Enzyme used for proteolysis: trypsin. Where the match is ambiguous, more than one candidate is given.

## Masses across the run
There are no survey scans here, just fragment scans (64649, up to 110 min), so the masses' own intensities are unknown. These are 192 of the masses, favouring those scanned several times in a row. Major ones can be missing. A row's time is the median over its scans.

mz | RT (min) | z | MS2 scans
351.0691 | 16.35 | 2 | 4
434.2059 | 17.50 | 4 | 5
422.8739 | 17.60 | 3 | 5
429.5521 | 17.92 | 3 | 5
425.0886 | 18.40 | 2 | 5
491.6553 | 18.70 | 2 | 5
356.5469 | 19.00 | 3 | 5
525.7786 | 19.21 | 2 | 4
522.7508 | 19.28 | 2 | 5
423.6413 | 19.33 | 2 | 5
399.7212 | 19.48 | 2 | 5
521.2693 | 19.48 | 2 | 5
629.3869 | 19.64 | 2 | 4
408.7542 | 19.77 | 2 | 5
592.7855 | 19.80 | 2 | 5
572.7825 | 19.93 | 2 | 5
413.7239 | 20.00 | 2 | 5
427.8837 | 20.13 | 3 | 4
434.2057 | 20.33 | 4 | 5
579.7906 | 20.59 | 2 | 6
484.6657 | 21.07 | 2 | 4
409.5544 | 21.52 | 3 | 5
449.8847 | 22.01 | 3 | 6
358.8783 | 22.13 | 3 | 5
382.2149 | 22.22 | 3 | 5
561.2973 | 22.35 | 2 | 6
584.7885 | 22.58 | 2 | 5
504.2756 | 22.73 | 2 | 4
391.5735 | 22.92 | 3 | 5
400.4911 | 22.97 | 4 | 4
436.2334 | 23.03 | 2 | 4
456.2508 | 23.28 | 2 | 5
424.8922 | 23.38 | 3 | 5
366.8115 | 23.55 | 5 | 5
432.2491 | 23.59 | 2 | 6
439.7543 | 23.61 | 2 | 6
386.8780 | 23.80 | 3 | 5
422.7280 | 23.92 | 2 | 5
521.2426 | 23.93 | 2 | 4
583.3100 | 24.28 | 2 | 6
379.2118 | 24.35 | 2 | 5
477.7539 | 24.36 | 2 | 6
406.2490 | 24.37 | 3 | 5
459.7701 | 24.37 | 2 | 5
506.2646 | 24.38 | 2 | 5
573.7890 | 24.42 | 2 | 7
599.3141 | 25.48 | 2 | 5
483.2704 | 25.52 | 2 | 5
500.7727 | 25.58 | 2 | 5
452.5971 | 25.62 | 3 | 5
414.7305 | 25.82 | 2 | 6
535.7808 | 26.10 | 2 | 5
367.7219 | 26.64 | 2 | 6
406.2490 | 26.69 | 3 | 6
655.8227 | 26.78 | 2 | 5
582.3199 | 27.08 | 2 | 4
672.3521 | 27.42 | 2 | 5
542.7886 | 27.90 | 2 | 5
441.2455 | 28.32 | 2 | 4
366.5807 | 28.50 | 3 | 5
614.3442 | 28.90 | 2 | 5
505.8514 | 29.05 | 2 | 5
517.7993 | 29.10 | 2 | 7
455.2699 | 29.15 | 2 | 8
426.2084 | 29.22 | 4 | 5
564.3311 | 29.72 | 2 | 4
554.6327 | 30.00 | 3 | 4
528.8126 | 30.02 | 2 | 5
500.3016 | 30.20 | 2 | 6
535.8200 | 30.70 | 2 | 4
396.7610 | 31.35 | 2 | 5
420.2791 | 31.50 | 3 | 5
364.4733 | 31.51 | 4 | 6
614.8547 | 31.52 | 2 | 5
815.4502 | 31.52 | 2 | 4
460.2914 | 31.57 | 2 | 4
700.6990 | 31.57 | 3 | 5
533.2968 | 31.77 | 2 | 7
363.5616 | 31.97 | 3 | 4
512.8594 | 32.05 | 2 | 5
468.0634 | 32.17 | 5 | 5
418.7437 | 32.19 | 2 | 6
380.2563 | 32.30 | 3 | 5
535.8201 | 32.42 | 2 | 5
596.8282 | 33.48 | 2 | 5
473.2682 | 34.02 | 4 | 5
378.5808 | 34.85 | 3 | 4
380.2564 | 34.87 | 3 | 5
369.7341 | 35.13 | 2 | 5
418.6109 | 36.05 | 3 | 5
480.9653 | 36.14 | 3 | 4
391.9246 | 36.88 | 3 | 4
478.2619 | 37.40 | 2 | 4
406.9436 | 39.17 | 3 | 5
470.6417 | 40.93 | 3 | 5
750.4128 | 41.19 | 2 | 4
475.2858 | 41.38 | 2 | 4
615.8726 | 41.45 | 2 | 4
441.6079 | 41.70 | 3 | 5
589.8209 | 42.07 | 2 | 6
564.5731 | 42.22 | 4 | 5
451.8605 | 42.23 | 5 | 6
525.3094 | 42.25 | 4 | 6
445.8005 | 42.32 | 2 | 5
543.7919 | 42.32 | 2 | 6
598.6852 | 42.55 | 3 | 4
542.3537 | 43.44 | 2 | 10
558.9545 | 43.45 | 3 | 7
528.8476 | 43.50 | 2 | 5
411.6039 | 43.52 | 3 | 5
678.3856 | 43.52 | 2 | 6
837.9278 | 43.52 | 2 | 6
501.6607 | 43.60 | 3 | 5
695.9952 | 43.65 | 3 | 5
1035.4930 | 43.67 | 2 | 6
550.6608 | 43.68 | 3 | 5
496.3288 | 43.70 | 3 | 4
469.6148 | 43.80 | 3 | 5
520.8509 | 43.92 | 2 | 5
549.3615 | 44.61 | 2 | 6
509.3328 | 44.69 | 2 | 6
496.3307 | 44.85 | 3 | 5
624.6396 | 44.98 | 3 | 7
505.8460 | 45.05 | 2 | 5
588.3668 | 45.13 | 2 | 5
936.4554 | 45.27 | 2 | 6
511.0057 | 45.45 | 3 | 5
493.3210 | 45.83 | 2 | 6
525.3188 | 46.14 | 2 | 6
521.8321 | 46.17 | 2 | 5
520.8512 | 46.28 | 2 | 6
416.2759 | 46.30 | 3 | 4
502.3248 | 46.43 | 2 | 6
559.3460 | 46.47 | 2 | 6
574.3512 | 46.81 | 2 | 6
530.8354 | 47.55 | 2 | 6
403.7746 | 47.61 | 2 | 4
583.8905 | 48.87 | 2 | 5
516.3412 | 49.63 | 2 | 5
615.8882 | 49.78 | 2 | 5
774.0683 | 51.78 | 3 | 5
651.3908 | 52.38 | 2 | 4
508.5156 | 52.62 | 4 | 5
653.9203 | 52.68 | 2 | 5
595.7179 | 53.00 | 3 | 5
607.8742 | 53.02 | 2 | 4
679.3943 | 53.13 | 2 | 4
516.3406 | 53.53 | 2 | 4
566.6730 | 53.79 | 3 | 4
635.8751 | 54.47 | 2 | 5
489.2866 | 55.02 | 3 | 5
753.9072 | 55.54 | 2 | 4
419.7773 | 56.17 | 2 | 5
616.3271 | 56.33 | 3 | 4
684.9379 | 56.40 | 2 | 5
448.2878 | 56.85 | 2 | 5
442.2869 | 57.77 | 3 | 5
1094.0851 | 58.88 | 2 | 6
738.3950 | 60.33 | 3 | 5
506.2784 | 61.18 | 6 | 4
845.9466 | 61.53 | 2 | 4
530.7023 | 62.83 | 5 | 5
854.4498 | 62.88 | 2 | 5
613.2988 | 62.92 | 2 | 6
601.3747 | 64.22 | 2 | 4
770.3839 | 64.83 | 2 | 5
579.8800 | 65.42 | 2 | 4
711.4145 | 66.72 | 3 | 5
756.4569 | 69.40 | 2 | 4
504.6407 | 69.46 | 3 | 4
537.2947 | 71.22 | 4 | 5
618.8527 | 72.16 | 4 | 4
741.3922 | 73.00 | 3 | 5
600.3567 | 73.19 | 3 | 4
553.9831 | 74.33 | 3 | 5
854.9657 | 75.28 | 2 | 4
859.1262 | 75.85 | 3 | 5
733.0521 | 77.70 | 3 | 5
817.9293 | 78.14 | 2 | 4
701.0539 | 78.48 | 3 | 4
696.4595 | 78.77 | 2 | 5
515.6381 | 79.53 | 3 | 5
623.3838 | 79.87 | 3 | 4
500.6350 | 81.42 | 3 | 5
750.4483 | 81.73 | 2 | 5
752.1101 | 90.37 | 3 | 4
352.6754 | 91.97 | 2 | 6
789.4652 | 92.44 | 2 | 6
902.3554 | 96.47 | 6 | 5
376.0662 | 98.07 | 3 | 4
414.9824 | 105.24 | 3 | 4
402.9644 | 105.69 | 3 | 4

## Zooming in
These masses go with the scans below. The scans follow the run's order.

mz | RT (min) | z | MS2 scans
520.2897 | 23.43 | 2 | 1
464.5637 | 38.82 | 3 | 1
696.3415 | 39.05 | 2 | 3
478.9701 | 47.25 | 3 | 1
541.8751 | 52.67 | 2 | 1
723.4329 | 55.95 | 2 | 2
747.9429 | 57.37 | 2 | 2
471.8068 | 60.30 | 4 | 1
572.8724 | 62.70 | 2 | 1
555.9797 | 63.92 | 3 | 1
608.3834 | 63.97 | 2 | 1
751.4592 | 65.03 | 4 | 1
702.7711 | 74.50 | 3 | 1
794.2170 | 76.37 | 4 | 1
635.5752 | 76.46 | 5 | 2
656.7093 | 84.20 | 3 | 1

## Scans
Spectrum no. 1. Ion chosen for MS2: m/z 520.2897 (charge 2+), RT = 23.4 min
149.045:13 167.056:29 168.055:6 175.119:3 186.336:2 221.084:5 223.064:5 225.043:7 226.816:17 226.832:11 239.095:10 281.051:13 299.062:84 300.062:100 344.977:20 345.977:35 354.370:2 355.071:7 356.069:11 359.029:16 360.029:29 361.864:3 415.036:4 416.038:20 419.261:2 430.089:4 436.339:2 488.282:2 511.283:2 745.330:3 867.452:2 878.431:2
Suggested sequence: none found

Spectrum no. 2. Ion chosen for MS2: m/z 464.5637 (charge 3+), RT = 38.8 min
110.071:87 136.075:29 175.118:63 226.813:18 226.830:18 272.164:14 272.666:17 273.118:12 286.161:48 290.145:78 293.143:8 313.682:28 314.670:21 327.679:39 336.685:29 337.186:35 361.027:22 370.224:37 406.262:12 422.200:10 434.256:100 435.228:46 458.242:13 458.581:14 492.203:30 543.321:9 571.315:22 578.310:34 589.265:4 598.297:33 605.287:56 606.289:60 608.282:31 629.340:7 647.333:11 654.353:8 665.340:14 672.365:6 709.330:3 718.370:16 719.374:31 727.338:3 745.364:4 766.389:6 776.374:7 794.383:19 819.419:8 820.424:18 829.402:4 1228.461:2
Suggested sequence: [TMTpro]-SADSEYPYR (high, 99%)
Peak labels: 136.075 = imm Y; 175.118 = y1; 492.203 = y8-NH3 2+; 578.310 = b3; 598.297 = y4; 647.333 = b4-H2O; 665.340 = b4; 709.330 = y5-H2O; 727.338 = y5; 766.389 = a5; 776.374 = b5-H2O; 794.383 = b5
Another precursor seems to contribute: [TMTpro]-EHTILSDDR, charge 3, m/z 463.91; its peaks: 290.145 = y2; 571.315 = b2; 605.287 = y5; 672.365 = b3; 718.370 = y6; 819.419 = y7

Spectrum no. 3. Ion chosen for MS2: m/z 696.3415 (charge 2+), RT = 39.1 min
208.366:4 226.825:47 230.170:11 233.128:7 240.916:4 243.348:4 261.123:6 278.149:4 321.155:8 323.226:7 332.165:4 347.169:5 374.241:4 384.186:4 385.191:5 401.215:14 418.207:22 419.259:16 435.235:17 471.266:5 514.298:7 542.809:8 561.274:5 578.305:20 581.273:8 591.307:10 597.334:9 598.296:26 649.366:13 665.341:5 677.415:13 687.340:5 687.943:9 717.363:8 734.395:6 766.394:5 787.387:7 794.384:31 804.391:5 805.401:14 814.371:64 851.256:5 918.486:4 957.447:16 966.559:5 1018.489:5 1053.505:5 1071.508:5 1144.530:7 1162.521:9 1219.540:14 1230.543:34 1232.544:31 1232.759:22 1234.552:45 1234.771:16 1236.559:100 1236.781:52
The same neutral mass as scan 2, in a different charge state and at about the same time. The peaks in common include that scan's b3, b4, b5 and y4.
Suggested sequence: [TMTpro]-SADSEYPYR (high, 98%)
Peak labels: 321.155 = y2-NH3; 418.207 = y3-NH3; 435.235 = y3; 578.305 = b3; 581.273 = y4-NH3; 598.296 = y4; 665.341 = b4; 687.340 = precursor-H2O 2+; 766.394 = a5; 794.384 = b5; 814.371 = y6; 957.447 = b6

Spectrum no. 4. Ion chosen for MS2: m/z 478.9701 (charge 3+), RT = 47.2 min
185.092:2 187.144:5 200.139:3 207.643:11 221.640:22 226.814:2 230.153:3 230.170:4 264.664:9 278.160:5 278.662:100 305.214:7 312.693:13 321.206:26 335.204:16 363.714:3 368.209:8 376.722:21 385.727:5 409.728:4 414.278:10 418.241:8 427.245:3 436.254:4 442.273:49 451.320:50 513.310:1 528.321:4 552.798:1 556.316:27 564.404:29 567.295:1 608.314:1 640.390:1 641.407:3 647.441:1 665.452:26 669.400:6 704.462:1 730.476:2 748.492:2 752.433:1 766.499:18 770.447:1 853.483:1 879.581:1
Suggested sequence: [TMTpro]-HNLTTLK[TMTpro] (high, 99%)
Peak labels: 221.640 = b1 2+; 278.662 = b2 2+; 305.214 = whole tag; 335.204 = b3 2+; 376.722 = b4-H2O 2+; 385.727 = b4 2+; 414.278 = a1; 427.245 = b5-H2O 2+; 436.254 = b5 2+; 442.273 = b1; 451.320 = y1; 528.321 = a2; 556.316 = b2; 564.404 = y2; 641.407 = a3; 647.441 = y3-H2O; 665.452 = y3; 669.400 = b3; 748.492 = y4-H2O; 752.433 = b4-H2O; 766.499 = y4; 770.447 = b4; 853.483 = b5-H2O; 879.581 = y5

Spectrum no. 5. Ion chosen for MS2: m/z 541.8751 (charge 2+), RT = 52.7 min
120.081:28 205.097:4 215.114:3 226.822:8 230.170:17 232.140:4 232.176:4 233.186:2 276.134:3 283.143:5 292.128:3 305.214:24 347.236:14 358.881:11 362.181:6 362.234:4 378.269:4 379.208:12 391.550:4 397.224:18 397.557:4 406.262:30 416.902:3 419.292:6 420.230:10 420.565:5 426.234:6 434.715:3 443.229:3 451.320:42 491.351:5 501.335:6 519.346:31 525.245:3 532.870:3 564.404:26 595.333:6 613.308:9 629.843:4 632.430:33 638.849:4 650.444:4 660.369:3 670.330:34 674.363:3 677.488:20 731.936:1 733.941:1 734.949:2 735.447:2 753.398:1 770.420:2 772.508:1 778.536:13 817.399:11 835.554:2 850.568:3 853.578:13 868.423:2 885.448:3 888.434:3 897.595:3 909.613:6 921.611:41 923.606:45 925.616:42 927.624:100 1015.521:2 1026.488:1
Suggested sequence: no confident match

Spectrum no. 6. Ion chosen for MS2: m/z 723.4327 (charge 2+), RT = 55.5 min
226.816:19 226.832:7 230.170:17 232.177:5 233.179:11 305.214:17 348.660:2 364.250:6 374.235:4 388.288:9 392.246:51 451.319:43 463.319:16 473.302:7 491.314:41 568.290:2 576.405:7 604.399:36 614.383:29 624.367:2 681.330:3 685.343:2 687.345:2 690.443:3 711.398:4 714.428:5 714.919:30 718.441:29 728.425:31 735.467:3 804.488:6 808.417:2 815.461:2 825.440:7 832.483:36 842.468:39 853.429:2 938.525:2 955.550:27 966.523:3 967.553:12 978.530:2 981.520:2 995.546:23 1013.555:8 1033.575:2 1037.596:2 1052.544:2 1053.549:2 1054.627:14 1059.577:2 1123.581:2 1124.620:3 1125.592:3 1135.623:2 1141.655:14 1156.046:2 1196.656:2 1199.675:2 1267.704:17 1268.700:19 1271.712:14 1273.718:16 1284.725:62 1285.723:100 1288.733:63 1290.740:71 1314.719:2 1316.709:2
Suggested sequence: [TMTpro]-SVLNNYK[TMTpro] (high, 99%)
Peak labels: 305.214 = whole tag; 364.250 = a1; 392.246 = b1; 451.319 = y1; 463.319 = a2; 473.302 = b2-H2O; 491.314 = b2; 576.405 = a3; 604.399 = b3; 614.383 = y2; 690.443 = a4; 711.398 = y3-NH3; 714.428 = precursor-H2O 2+; 714.919 = precursor-NH3 2+; 718.441 = b4; 728.425 = y3; 804.488 = a5; 815.461 = b5-NH3; 825.440 = y4-NH3; 832.483 = b5; 842.468 = y4; 938.525 = y5-NH3; 955.550 = y5; 967.553 = a6; 995.546 = b6; 1037.596 = y6-NH3; 1054.627 = y6

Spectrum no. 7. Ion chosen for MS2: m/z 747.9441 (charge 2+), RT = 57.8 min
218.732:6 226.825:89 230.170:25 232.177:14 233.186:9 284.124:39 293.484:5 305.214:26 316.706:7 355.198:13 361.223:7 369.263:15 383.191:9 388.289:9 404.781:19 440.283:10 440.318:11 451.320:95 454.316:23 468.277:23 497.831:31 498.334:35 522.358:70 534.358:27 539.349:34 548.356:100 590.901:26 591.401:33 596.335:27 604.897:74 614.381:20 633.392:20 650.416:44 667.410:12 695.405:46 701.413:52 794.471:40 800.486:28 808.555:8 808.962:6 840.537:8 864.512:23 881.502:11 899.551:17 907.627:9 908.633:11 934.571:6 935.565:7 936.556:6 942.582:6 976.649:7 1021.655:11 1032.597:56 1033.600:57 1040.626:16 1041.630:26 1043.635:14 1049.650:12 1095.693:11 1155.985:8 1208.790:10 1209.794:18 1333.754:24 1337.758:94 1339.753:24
Suggested sequence: [TMTpro]-YQVVSYK[TMTpro] (high, 99%)
Peak labels: 305.214 = whole tag; 440.283 = a1; 451.320 = y1; 468.277 = b1; 596.335 = b2; 614.381 = y2; 667.410 = a3; 695.405 = b3; 701.413 = y3; 794.471 = b4; 800.486 = y4; 881.502 = b5; 899.551 = y5
Another precursor seems to contribute: [TMTpro]-K[TMTpro]AVSTLPADVQAK[TMTpro], charge 3, m/z 747.46; its peaks: 522.358 = y2; 650.416 = y3; 808.555 = b2; 864.512 = y5; 1032.597 = y7; 1095.693 = b5; 1208.790 = b6; 1333.754 = y10

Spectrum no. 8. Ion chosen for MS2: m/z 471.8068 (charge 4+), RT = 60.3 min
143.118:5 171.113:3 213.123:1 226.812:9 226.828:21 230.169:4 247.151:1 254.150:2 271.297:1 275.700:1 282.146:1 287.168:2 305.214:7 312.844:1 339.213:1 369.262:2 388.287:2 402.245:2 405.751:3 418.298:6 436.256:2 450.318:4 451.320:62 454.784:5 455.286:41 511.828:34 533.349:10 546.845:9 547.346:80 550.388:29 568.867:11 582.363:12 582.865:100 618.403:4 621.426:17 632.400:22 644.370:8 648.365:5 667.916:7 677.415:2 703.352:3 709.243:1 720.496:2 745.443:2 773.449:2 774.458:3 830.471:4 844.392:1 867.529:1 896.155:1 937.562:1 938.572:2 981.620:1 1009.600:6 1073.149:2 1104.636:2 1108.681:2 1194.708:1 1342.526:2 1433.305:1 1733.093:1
Suggested sequence: [TMTpro]-K[TMTpro]GDLAAVAVK[TMTpro] (high, 99%)
Peak labels: 143.118 = int. AV-CO; 171.113 = int. AV; 275.700 = y2 2+; 305.214 = whole tag; 369.262 = b1 2+; 451.320 = y1; 455.286 = b3 2+; 511.828 = b4 2+; 547.346 = b5 2+; 550.388 = y2; 582.865 = b6 2+; 621.426 = y3; 632.400 = b7 2+; 667.916 = b8 2+; 720.496 = y4

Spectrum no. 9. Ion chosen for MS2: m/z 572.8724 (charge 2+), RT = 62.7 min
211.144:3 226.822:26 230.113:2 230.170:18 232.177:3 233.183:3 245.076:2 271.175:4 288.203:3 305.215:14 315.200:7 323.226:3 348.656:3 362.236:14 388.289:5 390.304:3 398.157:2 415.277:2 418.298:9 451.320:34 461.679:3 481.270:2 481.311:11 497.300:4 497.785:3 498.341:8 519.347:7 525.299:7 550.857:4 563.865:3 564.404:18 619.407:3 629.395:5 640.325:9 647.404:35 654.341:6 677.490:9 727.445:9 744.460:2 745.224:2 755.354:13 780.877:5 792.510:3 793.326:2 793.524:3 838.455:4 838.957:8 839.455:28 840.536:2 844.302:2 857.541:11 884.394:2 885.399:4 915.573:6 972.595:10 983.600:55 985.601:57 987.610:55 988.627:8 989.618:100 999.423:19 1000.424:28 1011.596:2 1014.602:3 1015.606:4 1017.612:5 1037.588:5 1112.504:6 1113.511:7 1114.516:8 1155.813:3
Suggested sequence: [TMTpro]-LTQPLLR (fairly high, 90%)
Peak labels: 271.175 = y2-NH3; 288.203 = y2; 305.215 = whole tag; 390.304 = a1; 418.298 = b1; 481.311 = y4-NH3; 498.341 = y4; 519.347 = b2; 563.865 = precursor-H2O 2+; 619.407 = a3; 629.395 = b3-H2O; 647.404 = b3; 727.445 = y6; 744.460 = b4; 857.541 = b5

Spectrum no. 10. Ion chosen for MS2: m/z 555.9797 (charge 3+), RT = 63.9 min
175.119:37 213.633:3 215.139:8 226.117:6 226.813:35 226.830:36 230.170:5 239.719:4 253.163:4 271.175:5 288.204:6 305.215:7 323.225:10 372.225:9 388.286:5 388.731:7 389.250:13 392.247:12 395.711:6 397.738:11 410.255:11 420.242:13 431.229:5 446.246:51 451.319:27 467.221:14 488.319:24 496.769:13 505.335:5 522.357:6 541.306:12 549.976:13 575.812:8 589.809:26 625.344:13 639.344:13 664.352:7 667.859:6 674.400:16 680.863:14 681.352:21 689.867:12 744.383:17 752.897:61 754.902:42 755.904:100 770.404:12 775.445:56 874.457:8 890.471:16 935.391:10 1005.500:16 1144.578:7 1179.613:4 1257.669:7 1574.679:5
Suggested sequence: [TMTpro]-SLRDDTWVTLR (high, 99%)
Peak labels: 175.119 = y1; 215.139 = int. TL; 271.175 = y2-NH3; 288.204 = y2; 305.215 = whole tag; 372.225 = y3-NH3; 388.731 = b4 2+; 389.250 = y3; 392.247 = b1; 446.246 = b5 2+; 488.319 = y4; 496.769 = b6 2+; 505.335 = b2; 549.976 = precursor-H2O 3+; 589.809 = b7 2+; 639.344 = b8 2+; 674.400 = y5; 680.863 = b9-H2O 2+; 681.352 = b9-NH3 2+; 689.867 = b9 2+; 775.445 = y6; 874.457 = b5-NH3; 890.471 = y7; 1005.500 = y8; 1144.578 = y9-NH3

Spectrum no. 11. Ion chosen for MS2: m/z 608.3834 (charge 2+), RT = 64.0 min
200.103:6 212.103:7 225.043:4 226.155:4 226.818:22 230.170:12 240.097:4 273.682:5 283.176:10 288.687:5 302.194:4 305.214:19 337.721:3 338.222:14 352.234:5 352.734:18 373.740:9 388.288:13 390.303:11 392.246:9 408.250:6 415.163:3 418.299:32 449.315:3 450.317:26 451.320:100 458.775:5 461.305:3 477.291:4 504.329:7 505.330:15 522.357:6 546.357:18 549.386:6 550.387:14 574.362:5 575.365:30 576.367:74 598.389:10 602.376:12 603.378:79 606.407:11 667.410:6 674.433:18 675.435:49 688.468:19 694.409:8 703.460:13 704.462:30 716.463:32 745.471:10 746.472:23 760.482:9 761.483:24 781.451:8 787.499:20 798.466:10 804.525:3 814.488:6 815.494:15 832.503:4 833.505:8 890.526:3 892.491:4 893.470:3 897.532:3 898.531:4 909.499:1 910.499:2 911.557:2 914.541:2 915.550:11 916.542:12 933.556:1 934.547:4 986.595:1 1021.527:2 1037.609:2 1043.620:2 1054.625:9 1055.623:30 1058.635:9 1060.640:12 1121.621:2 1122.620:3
Suggested sequence: unassigned
Several fragments fit a peptide of similar m/z: [TMTpro]-SIAVASTMGPGVK[TMTpro], charge 3, m/z 609.36; its peaks: 451.320 = y1; 505.330 = b2; 550.387 = y2; 576.367 = b3; 675.435 = b4; 704.462 = y4; 746.472 = b5; 761.483 = y5; 833.505 = b6; 934.547 = b7; 1122.620 = b9

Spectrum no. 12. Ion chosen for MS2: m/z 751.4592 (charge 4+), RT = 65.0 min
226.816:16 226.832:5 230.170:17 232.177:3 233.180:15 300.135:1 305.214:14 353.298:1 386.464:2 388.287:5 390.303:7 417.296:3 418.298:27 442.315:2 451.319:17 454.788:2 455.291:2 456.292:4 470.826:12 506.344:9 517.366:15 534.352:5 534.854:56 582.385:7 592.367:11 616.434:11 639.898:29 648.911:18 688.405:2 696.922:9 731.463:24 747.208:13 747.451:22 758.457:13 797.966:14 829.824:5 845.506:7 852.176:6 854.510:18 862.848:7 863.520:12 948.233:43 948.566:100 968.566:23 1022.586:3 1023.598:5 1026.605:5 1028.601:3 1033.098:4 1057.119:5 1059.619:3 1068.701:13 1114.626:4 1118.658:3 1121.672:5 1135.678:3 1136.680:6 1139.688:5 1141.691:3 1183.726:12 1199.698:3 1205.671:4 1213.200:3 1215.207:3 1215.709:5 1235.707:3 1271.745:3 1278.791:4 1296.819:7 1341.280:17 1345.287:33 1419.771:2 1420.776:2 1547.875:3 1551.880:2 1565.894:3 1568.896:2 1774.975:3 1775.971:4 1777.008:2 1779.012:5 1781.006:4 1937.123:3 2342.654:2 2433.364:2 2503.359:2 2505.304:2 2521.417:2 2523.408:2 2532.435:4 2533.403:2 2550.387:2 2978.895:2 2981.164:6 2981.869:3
Suggested sequence: no peptide assigned

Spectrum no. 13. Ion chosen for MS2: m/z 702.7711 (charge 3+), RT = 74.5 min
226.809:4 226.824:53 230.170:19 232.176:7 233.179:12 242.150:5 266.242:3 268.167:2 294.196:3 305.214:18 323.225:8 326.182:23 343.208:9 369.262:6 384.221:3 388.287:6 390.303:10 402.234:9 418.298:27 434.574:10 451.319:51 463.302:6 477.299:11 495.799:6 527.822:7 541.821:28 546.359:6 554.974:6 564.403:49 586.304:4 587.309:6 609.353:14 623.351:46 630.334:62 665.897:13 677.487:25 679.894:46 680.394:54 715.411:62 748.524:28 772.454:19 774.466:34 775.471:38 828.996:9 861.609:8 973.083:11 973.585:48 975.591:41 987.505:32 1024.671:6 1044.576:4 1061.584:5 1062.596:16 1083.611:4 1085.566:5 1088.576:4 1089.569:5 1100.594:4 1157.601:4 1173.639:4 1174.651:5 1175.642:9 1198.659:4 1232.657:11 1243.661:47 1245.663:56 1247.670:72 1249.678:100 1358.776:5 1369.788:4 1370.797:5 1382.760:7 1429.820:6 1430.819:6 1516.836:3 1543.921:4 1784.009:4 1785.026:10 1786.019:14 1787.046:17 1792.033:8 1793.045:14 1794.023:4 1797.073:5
Suggested sequence: [TMTpro]-K[TMTpro]SEEYLAILK[TMTpro] (high, 99%)
Peak labels: 305.214 = whole tag; 369.262 = b1 2+; 451.319 = y1; 477.299 = b3 2+; 541.821 = b4 2+; 564.403 = y2; 623.351 = b5 2+; 677.487 = y3; 679.894 = b6 2+; 680.394 = b6 2+ isotope; 715.411 = b7 2+; 748.524 = y4; 861.609 = y5; 1024.671 = y6; 1358.776 = b6; 1369.788 = y9; 1370.797 = y9 isotope; 1429.820 = b7; 1430.819 = b7 isotope
Another precursor seems to contribute: [TMTpro]-IGALDWTPAR, charge 2, m/z 702.40; its peaks: 343.208 = y3; 546.359 = b3; 630.334 = y5; 774.466 = b5

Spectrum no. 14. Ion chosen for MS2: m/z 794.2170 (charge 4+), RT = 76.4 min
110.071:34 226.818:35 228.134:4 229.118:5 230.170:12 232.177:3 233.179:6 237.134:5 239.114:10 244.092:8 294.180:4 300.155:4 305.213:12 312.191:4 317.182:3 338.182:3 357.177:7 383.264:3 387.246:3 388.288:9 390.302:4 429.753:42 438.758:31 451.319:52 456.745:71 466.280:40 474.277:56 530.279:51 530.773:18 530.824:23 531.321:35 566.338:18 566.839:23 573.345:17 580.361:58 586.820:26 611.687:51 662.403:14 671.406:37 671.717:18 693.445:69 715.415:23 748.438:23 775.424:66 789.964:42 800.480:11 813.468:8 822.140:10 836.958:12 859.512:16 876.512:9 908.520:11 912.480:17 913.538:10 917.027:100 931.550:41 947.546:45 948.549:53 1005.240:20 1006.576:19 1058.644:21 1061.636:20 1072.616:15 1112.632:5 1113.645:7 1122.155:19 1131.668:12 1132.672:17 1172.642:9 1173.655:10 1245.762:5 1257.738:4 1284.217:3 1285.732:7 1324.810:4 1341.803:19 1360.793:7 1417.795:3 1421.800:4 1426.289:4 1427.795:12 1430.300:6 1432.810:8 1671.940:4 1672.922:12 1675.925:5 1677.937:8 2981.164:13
Suggested sequence: [TMTpro]-QNLDHFIIK[TMTpro]DPTLVHTLEK[TMTpro] (fairly high, 95%)
Peak labels: 110.071 = imm H; 228.134 = int. NL; 229.118 = int. LD; 237.134 = int. VH; 239.114 = int. HT; 294.180 = int. PTL-H2O; 305.213 = whole tag; 312.191 = int. PTL; 338.182 = int. VHT; 451.319 = y1; 456.745 = b5 2+; 466.280 = y5 2+; 530.279 = b6 2+; 573.345 = b9 3+; 580.361 = y2; 586.820 = b7 2+; 611.687 = b10 3+; 662.403 = y9-H2O 2+; 671.406 = y9 2+; 693.445 = y3; 715.415 = b13 3+; 748.438 = b14 3+; 775.424 = b4; 789.964 = precursor-NH3 4+; 800.480 = y15 3+; 859.512 = b9 2+; 876.512 = y17 3+; 908.520 = b18 3+; 912.480 = b5; 913.538 = y5-H2O; 917.027 = b10 2+; 931.550 = y5; 1072.616 = b13 2+; 1113.645 = b14-NH3 2+; 1122.155 = b14 2+; 1172.642 = b7; 1173.655 = b7 isotope; 1257.738 = y16 2+; 1341.803 = y9

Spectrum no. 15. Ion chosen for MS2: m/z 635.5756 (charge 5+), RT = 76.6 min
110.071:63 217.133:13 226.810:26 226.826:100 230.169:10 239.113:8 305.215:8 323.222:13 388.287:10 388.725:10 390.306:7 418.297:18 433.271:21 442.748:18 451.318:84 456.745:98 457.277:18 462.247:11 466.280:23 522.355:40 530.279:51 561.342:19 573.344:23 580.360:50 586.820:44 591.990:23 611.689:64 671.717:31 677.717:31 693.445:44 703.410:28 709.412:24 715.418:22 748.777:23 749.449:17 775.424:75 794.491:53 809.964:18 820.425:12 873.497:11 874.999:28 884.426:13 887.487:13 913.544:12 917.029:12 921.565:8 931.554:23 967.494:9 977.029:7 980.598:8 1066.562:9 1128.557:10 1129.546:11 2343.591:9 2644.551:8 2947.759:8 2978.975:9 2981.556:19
Same neutral mass as scan 14, in a different charge state and at about the same time. Recurring here: scan 14's b10 2+, b10 3+, b13 3+, y1, y2, y3, y5 and y5 2+.
Suggested sequence: [TMTpro]-QNLDHFIIK[TMTpro]DPTLVHTLEK[TMTpro] (high, 99%)
Peak labels: 110.071 = imm H; 239.113 = int. HT; 305.215 = whole tag; 433.271 = b1; 451.318 = y1; 456.745 = b5 2+; 457.277 = y5-H2O 2+; 466.280 = y5 2+; 530.279 = b6 2+; 573.344 = b9 3+; 580.360 = y2; 586.820 = b7 2+; 611.689 = b10 3+; 677.717 = b12 3+; 693.445 = y3; 715.418 = b13 3+; 775.424 = b4; 794.491 = y4; 913.544 = y5-H2O; 917.029 = b10 2+; 931.554 = y5

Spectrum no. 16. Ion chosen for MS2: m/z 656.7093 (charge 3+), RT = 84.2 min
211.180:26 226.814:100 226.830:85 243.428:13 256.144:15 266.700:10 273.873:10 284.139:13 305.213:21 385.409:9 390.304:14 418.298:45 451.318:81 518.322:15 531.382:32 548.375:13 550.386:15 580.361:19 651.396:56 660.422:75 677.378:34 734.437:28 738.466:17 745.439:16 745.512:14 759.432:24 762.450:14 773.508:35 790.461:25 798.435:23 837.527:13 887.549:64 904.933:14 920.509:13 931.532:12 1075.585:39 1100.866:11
Suggested sequence: [TMTpro]-LIEINPWM[Oxidation]AEK[TMTpro] (high, 99%)
Peak labels: 256.144 = int. PW-CO; 284.139 = int. PW; 305.213 = whole tag; 390.304 = a1; 418.298 = b1; 451.318 = y1; 531.382 = b2; 580.361 = y2; 651.396 = y3; 660.422 = b3; 734.437 = y4-CH4SO; 745.512 = a4; 773.508 = b4; 798.435 = y4; 887.549 = b5; 920.509 = y5-CH4SO

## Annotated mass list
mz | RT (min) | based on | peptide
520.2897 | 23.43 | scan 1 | no label
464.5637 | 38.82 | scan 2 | [TMTpro]-SADSEYPYR
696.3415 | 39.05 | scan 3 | [TMTpro]-SADSEYPYR
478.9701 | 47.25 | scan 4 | [TMTpro]-HNLTTLK[TMTpro]
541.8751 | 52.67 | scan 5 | no label
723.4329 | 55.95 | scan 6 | [TMTpro]-SVLNNYK[TMTpro]
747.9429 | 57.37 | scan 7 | [TMTpro]-YQVVSYK[TMTpro]
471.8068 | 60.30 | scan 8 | [TMTpro]-K[TMTpro]GDLAAVAVK[TMTpro]
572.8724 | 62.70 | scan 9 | [TMTpro]-LTQPLLR
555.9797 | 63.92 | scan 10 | [TMTpro]-SLRDDTWVTLR
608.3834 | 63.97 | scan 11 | no label
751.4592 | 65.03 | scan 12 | no label
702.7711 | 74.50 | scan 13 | [TMTpro]-K[TMTpro]SEEYLAILK[TMTpro]
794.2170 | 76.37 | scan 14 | [TMTpro]-QNLDHFIIK[TMTpro]DPTLVHTLEK[TMTpro]
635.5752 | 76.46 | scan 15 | [TMTpro]-QNLDHFIIK[TMTpro]DPTLVHTLEK[TMTpro]
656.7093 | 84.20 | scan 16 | [TMTpro]-LIEINPWM[Oxidation]AEK[TMTpro]